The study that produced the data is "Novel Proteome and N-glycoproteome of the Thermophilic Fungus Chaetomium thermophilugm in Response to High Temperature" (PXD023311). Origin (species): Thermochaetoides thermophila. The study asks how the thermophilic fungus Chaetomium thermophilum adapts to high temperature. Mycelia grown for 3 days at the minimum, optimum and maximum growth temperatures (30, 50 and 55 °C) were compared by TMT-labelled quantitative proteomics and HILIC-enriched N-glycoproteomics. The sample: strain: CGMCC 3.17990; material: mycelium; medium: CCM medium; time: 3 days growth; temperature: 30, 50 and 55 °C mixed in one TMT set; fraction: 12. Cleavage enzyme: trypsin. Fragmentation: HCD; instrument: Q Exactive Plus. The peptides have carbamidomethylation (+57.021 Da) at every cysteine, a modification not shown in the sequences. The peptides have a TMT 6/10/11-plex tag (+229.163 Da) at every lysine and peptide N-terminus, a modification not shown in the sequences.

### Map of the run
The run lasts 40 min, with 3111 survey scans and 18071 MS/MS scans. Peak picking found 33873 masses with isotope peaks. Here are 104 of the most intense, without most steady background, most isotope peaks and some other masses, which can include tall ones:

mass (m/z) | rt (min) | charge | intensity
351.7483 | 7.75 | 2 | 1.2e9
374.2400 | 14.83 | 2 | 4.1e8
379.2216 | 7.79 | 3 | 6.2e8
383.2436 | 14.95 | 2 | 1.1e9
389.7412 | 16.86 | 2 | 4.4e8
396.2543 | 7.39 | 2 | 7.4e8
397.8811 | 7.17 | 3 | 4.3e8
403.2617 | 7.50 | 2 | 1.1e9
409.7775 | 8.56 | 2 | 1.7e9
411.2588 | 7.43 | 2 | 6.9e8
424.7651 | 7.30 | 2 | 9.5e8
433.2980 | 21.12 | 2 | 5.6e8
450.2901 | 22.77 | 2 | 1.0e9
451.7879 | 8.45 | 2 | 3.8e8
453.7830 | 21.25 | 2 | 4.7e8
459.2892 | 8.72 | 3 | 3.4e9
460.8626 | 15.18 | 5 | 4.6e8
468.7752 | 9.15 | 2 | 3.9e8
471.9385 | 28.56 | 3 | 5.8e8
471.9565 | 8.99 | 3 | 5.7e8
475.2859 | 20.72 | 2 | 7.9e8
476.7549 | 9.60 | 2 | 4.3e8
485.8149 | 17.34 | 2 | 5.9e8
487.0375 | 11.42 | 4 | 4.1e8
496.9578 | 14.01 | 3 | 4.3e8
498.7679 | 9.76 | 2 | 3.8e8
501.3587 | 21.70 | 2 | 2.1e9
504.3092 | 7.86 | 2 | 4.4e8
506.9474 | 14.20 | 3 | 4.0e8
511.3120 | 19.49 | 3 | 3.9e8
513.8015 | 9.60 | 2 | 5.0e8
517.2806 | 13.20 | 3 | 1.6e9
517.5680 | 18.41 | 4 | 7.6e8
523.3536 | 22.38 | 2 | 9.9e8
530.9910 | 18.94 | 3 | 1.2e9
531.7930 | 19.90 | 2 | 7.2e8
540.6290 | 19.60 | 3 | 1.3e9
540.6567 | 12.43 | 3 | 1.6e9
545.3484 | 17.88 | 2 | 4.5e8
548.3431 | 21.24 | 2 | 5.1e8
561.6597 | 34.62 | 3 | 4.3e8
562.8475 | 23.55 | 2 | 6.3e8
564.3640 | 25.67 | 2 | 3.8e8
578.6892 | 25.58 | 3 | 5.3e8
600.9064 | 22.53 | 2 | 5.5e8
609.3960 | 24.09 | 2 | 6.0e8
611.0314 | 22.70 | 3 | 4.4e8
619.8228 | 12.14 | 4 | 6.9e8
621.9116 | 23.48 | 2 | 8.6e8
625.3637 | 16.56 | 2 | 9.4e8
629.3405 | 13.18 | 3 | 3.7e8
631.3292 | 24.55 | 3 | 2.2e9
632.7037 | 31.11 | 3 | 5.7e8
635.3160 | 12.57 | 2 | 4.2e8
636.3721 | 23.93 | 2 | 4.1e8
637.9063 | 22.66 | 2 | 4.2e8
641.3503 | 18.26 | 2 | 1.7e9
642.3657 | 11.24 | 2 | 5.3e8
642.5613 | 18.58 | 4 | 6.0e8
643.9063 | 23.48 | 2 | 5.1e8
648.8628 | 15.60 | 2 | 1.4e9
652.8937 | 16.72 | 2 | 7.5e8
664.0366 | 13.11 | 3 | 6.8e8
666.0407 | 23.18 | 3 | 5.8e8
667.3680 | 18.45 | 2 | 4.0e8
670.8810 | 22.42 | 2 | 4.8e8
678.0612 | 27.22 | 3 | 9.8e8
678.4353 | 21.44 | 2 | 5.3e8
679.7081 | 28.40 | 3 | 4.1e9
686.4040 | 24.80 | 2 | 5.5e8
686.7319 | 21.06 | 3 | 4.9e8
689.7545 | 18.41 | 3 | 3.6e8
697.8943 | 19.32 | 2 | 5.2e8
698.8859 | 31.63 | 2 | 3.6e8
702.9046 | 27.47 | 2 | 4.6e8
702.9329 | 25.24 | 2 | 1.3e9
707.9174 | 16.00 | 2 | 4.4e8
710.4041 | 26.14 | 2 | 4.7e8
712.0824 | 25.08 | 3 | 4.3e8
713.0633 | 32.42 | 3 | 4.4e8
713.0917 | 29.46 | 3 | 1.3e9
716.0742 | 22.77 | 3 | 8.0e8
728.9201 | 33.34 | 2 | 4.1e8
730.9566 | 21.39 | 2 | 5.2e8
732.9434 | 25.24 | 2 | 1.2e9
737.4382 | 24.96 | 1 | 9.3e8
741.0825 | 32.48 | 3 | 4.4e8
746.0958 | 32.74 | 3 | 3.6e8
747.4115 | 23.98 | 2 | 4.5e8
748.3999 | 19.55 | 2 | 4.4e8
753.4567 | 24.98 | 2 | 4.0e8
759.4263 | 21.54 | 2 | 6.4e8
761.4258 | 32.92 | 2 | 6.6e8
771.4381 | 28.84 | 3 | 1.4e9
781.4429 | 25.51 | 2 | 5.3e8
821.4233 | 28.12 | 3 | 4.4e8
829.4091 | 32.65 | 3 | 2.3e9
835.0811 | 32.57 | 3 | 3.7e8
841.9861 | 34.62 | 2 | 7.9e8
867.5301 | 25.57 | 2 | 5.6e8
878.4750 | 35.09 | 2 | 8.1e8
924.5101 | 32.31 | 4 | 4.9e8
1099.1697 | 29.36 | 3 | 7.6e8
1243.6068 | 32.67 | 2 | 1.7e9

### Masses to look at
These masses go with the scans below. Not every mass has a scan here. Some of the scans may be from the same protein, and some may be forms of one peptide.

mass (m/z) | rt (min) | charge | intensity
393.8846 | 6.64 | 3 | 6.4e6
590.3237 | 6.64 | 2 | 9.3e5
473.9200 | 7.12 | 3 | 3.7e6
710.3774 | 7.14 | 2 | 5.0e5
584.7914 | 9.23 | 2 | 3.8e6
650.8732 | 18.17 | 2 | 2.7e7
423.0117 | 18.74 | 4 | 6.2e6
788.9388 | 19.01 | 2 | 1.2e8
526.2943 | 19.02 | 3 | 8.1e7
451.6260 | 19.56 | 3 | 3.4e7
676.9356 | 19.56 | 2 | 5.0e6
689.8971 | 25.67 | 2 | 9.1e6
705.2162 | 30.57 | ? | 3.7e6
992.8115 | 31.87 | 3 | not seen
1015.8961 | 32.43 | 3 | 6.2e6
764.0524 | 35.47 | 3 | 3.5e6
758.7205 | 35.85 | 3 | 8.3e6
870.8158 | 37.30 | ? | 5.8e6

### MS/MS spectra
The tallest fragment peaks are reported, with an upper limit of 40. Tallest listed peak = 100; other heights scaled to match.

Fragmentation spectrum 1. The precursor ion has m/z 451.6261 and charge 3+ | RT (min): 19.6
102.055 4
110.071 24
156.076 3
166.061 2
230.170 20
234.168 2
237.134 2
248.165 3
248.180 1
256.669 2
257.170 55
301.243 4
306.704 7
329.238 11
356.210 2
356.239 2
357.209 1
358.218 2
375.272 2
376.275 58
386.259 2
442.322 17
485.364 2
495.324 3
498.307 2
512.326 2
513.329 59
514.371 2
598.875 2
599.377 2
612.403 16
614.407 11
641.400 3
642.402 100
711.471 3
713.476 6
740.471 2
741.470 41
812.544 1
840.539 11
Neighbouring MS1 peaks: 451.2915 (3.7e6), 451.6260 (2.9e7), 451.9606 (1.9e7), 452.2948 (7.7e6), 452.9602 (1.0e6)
Best hit: VLAEVVHK, 99%
From: Glycine cleavage system P protein (CTHT_0010930, G0S0R1, Chaetomium thermophilum)
Peak annotations: b4 (642.402), y2 (513.329), y1 (376.275), y2++ (257.170), b5 (741.470), imm H (110.071), cleaved tag (230.170), b2 (442.322), y3 (612.403), a4 (614.407), b6 (840.539), b1 (329.238), y3++ (306.704), a5 (713.476), a1 (301.243), imm E (102.055), y2-H2O (495.324), y4 (711.471), internal-VH (237.134), y4++ (356.239), a3 (485.364), a6 (812.544)

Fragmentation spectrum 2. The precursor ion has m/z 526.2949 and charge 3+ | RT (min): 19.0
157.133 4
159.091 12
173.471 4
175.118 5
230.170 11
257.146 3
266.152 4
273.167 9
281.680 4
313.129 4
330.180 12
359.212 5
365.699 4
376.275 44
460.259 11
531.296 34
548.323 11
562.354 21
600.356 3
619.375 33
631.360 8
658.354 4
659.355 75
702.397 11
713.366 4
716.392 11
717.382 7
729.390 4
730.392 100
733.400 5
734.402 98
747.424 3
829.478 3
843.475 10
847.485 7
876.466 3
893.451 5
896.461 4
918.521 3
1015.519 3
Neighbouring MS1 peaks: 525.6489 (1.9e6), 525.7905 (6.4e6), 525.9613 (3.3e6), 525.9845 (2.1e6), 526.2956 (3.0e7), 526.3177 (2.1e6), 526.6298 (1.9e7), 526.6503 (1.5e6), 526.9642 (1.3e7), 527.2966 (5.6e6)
Best hit: ETAQAIN[Deamidated]GWK, 99%
From: Large ribosomal subunit protein uL22 (CTHT_0067970, G0SGY1, Chaetomium thermophilum)
Peak annotations: b5 (730.392), y4 (734.402), b4 (659.355), y1 (376.275), b3 (531.296), y3 (619.375), y2 (562.354), imm W (159.091), a5 (702.397), y4-H2O (716.392), b2 (460.259), cleaved tag (230.170), b6 (843.475), y2-NH3++ (273.167), a4 (631.360), y4-NH3 (717.382), y5 (847.485), b1 (359.212), y2++ (281.680), b5-NH3 (713.366), b8 (1015.519), y6 (918.521)

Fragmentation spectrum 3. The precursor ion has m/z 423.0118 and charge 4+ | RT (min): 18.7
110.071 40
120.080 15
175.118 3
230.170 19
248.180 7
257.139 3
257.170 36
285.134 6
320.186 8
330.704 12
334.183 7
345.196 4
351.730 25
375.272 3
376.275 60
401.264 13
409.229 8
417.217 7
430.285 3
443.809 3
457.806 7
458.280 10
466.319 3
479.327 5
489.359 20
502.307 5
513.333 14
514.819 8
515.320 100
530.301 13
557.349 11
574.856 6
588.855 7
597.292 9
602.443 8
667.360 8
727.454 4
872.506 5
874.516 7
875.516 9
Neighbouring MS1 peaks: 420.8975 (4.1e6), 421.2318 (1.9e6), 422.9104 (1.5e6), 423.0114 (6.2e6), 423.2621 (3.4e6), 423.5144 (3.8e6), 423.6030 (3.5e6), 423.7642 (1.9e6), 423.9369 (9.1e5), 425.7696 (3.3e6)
Best hit: KDVLDFHK, 99%
From: non-specific serine/threonine protein kinase (CTHT_0023350, G0S4S4, Chaetomium thermophilum)
Peak annotations: b5++ (515.320), y1 (376.275), imm H (110.071), y2++ (257.170), b2++ (351.730), cleaved tag (230.170), imm F (120.080), y2 (513.333), b3++ (401.264), y3++ (330.704), b6++ (588.855), b4++ (457.806), internal-FH (285.134), internal-FH-CO (257.139)
Further peaks fit a co-eluting peptide: DIVIGMPHR [z=3] - y1 (175.118), y3 (409.229), b2 (458.280), b3 (557.349), y5 (597.292), b5 (727.454)

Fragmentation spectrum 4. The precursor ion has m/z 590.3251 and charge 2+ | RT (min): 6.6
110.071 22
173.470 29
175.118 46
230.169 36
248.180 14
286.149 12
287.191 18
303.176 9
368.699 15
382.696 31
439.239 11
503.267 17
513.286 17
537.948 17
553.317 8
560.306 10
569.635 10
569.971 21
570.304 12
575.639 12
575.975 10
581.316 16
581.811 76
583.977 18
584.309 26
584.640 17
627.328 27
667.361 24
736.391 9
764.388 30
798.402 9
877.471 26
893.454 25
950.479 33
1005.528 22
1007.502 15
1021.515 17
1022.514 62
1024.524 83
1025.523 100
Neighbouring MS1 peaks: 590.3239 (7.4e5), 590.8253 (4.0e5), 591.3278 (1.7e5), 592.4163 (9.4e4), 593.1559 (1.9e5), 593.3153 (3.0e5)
Best hit: GPENHLQR, 99%
From: mRNA decay factor PAT1 domain-containing protein (CTHT_0037140, G0S7Q2, Chaetomium thermophilum)
Peak annotations: p-NH3++ (581.811), y1 (175.118), cleaved tag (230.169), b5++ (382.696), b5 (764.388), b4 (627.328), b6 (877.471), y7 (893.454), y5 (667.361), b7 (1005.528), imm H (110.071), b1 (287.191), b3 (513.286), b7++ (503.267), p-H2O++ (581.316), y2-NH3 (286.149), b6++ (439.239), a5 (736.391), y2 (303.176), y4 (553.317)

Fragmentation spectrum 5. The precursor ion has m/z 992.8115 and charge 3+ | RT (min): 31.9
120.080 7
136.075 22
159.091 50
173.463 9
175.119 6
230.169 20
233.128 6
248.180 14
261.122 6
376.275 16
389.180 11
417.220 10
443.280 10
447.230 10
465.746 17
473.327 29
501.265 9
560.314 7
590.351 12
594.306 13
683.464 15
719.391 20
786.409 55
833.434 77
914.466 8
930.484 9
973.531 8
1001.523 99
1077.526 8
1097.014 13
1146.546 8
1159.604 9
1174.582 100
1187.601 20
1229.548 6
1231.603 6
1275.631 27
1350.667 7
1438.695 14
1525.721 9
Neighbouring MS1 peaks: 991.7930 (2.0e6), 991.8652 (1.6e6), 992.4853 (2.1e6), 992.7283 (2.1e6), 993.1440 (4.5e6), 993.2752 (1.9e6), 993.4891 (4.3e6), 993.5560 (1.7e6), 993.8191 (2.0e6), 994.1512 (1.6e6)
Best hit: NVFENPAWYTSYTPYQPEISQGR, 99%
From: Glycine cleavage system P protein (CTHT_0010930, G0S0R1, Chaetomium thermophilum)
Peak annotations: y10 (1174.582), b7 (1001.523), b5 (833.434), y7 (786.409), imm W (159.091), y11 (1275.631), imm Y (136.075), b8 (1187.601), b4 (719.391), cleaved tag (230.169), y12 (1438.695), b3 (590.351), internal-PYQ (389.180), y4 (447.230), b2 (443.280), y13 (1525.721), b6 (930.484), a8 (1159.604), a7 (973.531), y9 (1077.526), y8 (914.466), imm F (120.080), b9 (1350.667), y5 (560.314), y1 (175.119), internal-PY (261.122), internal-PY-CO (233.128)

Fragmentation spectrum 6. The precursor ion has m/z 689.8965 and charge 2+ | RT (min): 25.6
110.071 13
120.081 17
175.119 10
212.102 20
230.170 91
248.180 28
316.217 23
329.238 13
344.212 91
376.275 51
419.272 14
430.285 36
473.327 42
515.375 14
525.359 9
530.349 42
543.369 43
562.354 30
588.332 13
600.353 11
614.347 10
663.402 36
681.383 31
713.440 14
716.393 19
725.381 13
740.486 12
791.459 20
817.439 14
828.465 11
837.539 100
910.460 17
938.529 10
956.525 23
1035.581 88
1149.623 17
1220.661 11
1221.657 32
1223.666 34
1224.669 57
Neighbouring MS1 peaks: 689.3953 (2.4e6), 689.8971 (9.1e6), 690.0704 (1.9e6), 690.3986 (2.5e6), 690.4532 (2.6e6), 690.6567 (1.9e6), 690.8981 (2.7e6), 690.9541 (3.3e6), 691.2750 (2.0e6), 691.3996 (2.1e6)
Best hit: NPFQTWK, 99%
From: non-specific serine/threonine protein kinase (CTHT_0023350, G0S4S4, Chaetomium thermophilum)
Peak annotations: cleaved tag (230.170), b1 (344.212), y6 (1035.581), y1 (376.275), y3 (663.402), p-NH3++ (681.383), y2 (562.354), a1 (316.217), y4 (791.459), b4 (716.393), imm F (120.081), b5 (817.439), b3 (588.332), y5 (938.529)
Further peaks fit a co-eluting peptide: VTIPPLPGK [z=2] - b2 (430.285), y3 (530.349), b3 (543.369), y5 (740.486), y6 (837.539)

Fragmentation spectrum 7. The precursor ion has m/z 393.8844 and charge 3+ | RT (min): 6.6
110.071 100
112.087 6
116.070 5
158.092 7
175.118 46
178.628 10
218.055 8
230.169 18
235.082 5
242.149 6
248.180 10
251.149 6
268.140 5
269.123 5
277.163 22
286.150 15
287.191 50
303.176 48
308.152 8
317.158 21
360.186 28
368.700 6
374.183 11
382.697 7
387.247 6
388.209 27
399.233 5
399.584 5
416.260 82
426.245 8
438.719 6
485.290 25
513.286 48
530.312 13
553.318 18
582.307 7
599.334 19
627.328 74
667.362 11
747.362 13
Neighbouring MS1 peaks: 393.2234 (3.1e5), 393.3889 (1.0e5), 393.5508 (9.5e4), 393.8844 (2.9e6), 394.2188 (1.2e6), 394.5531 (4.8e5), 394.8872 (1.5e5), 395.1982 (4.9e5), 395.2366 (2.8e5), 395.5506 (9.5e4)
Same neutral mass as scan 4, at another charge and at about the same time. Recurring here: scan 4's b1, b3, b4, b5++, y1, y2, y4 and y5.
Best hit: GPENHLQR, 99%
From: mRNA decay factor PAT1 domain-containing protein (CTHT_0037140, G0S7Q2, Chaetomium thermophilum)
Peak annotations: imm H (110.071), y3 (416.260), b4 (627.328), b1 (287.191), b3 (513.286), y2 (303.176), y1 (175.118), p-NH3+++ (388.209), a3 (485.290), y4++ (277.163), a4 (599.334), cleaved tag (230.169), y4 (553.318), y2-NH3 (286.150), b5-NH3 (747.362), y5 (667.362), b5-NH3++ (374.183), b5++ (382.697), y1-NH3 (158.092), y7-NH3++ (438.719), internal-LQ (242.149), internal-HL (251.149), imm R-NH3 (112.087), y3-NH3 (399.233)

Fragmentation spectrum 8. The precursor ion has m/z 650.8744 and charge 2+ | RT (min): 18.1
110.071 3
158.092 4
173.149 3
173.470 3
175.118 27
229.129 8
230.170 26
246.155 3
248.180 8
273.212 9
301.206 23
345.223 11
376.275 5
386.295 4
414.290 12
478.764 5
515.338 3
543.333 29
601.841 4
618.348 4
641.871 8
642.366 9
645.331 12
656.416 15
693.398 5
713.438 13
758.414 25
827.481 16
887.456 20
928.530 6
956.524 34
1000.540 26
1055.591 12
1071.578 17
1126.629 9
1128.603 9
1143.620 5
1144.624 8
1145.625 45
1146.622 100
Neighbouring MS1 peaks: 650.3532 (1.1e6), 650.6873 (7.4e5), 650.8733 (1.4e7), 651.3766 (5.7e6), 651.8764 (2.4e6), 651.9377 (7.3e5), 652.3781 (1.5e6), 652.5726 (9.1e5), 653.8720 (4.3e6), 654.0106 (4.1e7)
Best hit: AIEIGNEVAR, 99%
From: ATP-grasp domain-containing protein (CTHT_0064190, G0SEL7, Chaetomium thermophilum)
Peak annotations: b7 (956.524), b3 (543.333), y1 (175.118), cleaved tag (230.170), y9 (1000.540), y7 (758.414), b1 (301.206), y8 (887.456), b6 (827.481), b4 (656.416), b5 (713.438), b2 (414.290), y6 (645.331), b8 (1055.591), y3 (345.223), a1 (273.212), p-NH3++ (642.366), b9 (1126.629), p-H2O++ (641.871), y2-NH3 (229.129), a7 (928.530), y1-NH3 (158.092), a2 (386.295), a3 (515.338), y2 (246.155)

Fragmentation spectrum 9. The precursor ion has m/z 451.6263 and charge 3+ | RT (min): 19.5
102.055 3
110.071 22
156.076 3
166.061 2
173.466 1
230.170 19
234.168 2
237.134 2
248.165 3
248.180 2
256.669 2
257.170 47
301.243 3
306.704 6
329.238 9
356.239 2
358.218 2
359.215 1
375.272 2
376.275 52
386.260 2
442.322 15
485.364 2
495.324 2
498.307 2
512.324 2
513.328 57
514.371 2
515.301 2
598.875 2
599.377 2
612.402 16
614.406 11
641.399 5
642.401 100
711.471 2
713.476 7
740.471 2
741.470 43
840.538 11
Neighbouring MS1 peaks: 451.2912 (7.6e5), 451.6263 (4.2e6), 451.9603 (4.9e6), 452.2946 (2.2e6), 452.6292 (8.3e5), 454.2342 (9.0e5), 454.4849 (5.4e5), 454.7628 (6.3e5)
The same precursor as scan 1 and at about the same time. Recurring here: scan 1's b6, y1, y2, y2++, y3, y3++, y4 and y4++.
Best hit: VLAEVVHK, 99%
From: Glycine cleavage system P protein (CTHT_0010930, G0S0R1, Chaetomium thermophilum)
Peak annotations: b4 (642.401), y2 (513.328), y1 (376.275), y2++ (257.170), b5 (741.470), imm H (110.071), cleaved tag (230.170), y3 (612.402), b2 (442.322), a4 (614.406), b6 (840.538), b1 (329.238), a5 (713.476), y3++ (306.704), a1 (301.243), imm E (102.055), y4 (711.471), internal-VH (237.134), y2-H2O (495.324), y4++ (356.239), a3 (485.364)

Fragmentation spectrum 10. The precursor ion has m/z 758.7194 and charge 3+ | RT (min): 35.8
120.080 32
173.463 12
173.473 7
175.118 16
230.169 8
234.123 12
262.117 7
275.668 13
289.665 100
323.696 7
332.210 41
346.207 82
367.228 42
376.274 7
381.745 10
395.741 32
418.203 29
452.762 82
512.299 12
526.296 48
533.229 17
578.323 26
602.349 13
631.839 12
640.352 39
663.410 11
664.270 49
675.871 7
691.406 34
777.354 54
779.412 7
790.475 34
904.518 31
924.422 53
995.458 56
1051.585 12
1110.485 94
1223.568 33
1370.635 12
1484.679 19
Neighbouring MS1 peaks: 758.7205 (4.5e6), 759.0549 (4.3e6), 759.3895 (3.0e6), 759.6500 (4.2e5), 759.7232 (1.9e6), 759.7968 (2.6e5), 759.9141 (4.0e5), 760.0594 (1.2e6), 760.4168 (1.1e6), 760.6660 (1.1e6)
Best hit: HPNIVNFLDAFLMDNER, 99%
From: non-specific serine/threonine protein kinase (CTHT_0023350, G0S4S4, Chaetomium thermophilum)
Peak annotations: b3++ (289.665), y9 (1110.485), b4++ (346.207), b6++ (452.762), y8 (995.458), y6 (777.354), y7 (924.422), y5 (664.270), b7++ (526.296), b1 (367.228), b9++ (640.352), b4 (691.406), b5 (790.475), y10 (1223.568), b5++ (395.741), imm F (120.080), b6 (904.518), y3 (418.203), b3 (578.323), y12 (1484.679), y4 (533.229), y1 (175.118), b7 (1051.585), y11 (1370.635), internal-NF-CO (234.123), b9-NH3++ (631.839), a4 (663.410), cleaved tag (230.169), b10++ (675.871), internal-NF (262.117)

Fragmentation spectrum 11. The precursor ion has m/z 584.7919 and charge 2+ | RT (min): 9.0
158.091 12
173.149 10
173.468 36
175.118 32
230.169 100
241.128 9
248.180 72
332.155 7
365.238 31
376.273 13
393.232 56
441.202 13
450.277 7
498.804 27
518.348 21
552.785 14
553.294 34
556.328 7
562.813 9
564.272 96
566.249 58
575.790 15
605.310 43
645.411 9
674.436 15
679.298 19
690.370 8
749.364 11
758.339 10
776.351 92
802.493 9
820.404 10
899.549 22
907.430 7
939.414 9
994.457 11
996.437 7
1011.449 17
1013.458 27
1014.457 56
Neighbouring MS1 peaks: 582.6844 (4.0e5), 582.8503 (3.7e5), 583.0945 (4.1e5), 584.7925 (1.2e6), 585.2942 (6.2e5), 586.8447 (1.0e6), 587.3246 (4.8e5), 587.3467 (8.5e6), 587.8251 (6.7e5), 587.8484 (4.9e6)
Best hit: YPN[Deamidated]GSASSR, 99%
From: non-specific serine/threonine protein kinase (CTHT_0023350, G0S4S4, Chaetomium thermophilum)
Peak annotations: cleaved tag (230.169), y6 (564.272), y8 (776.351), b1 (393.232), b3 (605.310), y1 (175.118), a1 (365.238), y7 (679.298), p-H2O++ (575.790), y1-NH3 (158.091), b5 (749.364), b8 (994.457), y8-H2O (758.339), b6 (820.404), b7 (907.430), y3-NH3 (332.155)

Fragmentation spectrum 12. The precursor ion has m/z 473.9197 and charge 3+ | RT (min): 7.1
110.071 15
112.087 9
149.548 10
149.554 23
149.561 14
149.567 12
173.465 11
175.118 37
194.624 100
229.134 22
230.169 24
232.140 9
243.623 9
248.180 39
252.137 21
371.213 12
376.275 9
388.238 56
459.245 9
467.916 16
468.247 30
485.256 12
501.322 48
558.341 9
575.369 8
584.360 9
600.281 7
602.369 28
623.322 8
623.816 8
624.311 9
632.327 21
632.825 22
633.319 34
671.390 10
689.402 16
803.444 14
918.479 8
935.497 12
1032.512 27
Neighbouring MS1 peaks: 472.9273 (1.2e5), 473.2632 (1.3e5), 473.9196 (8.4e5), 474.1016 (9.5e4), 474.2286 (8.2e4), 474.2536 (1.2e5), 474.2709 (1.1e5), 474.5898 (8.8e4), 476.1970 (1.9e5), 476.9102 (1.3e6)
Best hit: SALTSNNN[Deamidated]GRR, 99%
From: ATP-grasp domain-containing protein (CTHT_0064190, G0SEL7, Chaetomium thermophilum)
Peak annotations: y3++ (194.624), b2 (388.238), b3 (501.322), y1 (175.118), p-NH3+++ (468.247), b4 (602.369), b8 (1032.512), cleaved tag (230.169), y4++ (252.137), p-H2O+++ (467.916), b5 (689.402), b6 (803.444), y3-NH3 (371.213), y4-H2O (485.256), b5-H2O (671.390), imm R-NH3 (112.087), y4-NH3++ (243.623), b4-H2O (584.360), b10++ (623.322), y5-NH3 (600.281)

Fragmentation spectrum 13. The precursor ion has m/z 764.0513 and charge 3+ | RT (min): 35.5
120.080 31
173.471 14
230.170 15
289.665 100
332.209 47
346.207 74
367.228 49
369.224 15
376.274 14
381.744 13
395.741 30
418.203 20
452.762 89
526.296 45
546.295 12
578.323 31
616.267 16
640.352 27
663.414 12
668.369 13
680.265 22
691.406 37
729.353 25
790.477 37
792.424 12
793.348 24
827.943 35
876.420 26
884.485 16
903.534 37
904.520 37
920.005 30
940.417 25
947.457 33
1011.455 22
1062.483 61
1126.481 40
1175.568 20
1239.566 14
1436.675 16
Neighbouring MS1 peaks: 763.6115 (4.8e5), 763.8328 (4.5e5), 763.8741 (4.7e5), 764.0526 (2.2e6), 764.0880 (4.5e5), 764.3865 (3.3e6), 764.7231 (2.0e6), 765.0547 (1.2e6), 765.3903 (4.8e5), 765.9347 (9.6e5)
Compared with scan 10, the neutral mass is about 16.00 Da heavier. Recurring here: scan 10's b4++, b5, b5++, b6, b6++, b7++, b9++ and y3. Shifted by that mass: that scan's y5 to 680.265, y6 to 793.348, y7 to 940.417, y8 to 1011.455, y9 to 1126.481.
Best hit: HPNIVNFLDAFLM[Oxidation]DNER, 99%
From: non-specific serine/threonine protein kinase (CTHT_0023350, G0S4S4, Chaetomium thermophilum)
Peak annotations: b3++ (289.665), b6++ (452.762), b4++ (346.207), y9-CH4SO (1062.483), b1 (367.228), b7++ (526.296), y9 (1126.481), b5 (790.477), b6 (904.520), b4 (691.406), y8-CH4SO (947.457), imm F (120.080), b3 (578.323), b5++ (395.741), b9++ (640.352), y7-CH4SO (876.420), y7 (940.417), y6-CH4SO (729.353), y6 (793.348), y5 (680.265), y8 (1011.455), y3 (418.203), y10-CH4SO (1175.568), y5-CH4SO (616.267), y12-CH4SO (1436.675), cleaved tag (230.170), y10 (1239.566), a4 (663.414)

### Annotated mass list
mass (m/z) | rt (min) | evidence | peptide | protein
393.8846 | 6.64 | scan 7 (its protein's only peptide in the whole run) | GPENHLQR | mRNA decay factor PAT1 domain-containing protein (G0S7Q2) (rests on one peptide)
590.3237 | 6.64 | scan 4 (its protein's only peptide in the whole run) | GPENHLQR | mRNA decay factor PAT1 domain-containing protein (G0S7Q2) (rests on one peptide)
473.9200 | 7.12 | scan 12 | SALTSNNN[Deamidated]GRR | ATP-grasp domain-containing protein (G0SEL7)
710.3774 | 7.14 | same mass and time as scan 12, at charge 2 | SALTSNNN[Deamidated]GRR | ATP-grasp domain-containing protein (G0SEL7)
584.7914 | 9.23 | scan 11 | YPN[Deamidated]GSASSR | non-specific serine/threonine protein kinase (G0S4S4)
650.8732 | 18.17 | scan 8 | AIEIGNEVAR | ATP-grasp domain-containing protein (G0SEL7)
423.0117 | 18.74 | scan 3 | KDVLDFHK | non-specific serine/threonine protein kinase (G0S4S4)
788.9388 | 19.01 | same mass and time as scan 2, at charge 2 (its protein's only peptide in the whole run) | ETAQAIN[Deamidated]GWK | Large ribosomal subunit protein uL22 (G0SGY1) (rests on one peptide)
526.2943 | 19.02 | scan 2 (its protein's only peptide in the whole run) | ETAQAIN[Deamidated]GWK | Large ribosomal subunit protein uL22 (G0SGY1) (rests on one peptide)
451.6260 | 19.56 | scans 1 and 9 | VLAEVVHK | Glycine cleavage system P protein (G0S0R1)
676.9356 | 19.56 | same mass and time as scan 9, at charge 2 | VLAEVVHK | Glycine cleavage system P protein (G0S0R1)
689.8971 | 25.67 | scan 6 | NPFQTWK | non-specific serine/threonine protein kinase (G0S4S4)
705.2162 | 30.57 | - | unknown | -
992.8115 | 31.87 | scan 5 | NVFENPAWYTSYTPYQPEISQGR | Glycine cleavage system P protein (G0S0R1)
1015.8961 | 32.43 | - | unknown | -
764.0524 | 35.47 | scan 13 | HPNIVNFLDAFLM[Oxidation]DNER | non-specific serine/threonine protein kinase (G0S4S4)
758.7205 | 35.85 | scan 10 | HPNIVNFLDAFLMDNER | non-specific serine/threonine protein kinase (G0S4S4)
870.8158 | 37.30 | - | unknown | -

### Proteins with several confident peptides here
- Scans 1, 5 and 9: 2 peptides of Glycine cleavage system P protein (CTHT_0010930, G0S0R1, Chaetomium thermophilum). These scans cover residues 183-205 and 323-330 of its 1079 residues.
- Scans 3, 6, 10, 11 and 13: 4 peptides of non-specific serine/threonine protein kinase (CTHT_0023350, G0S4S4, Chaetomium thermophilum). These scans cover residues 89-95, 103-110, 466-474 and 622-638 of its 842 residues.
- Scans 8 and 12: 2 peptides of ATP-grasp domain-containing protein (CTHT_0064190, G0SEL7, Chaetomium thermophilum). These scans cover residues 37-47 and 728-737 of its 752 residues.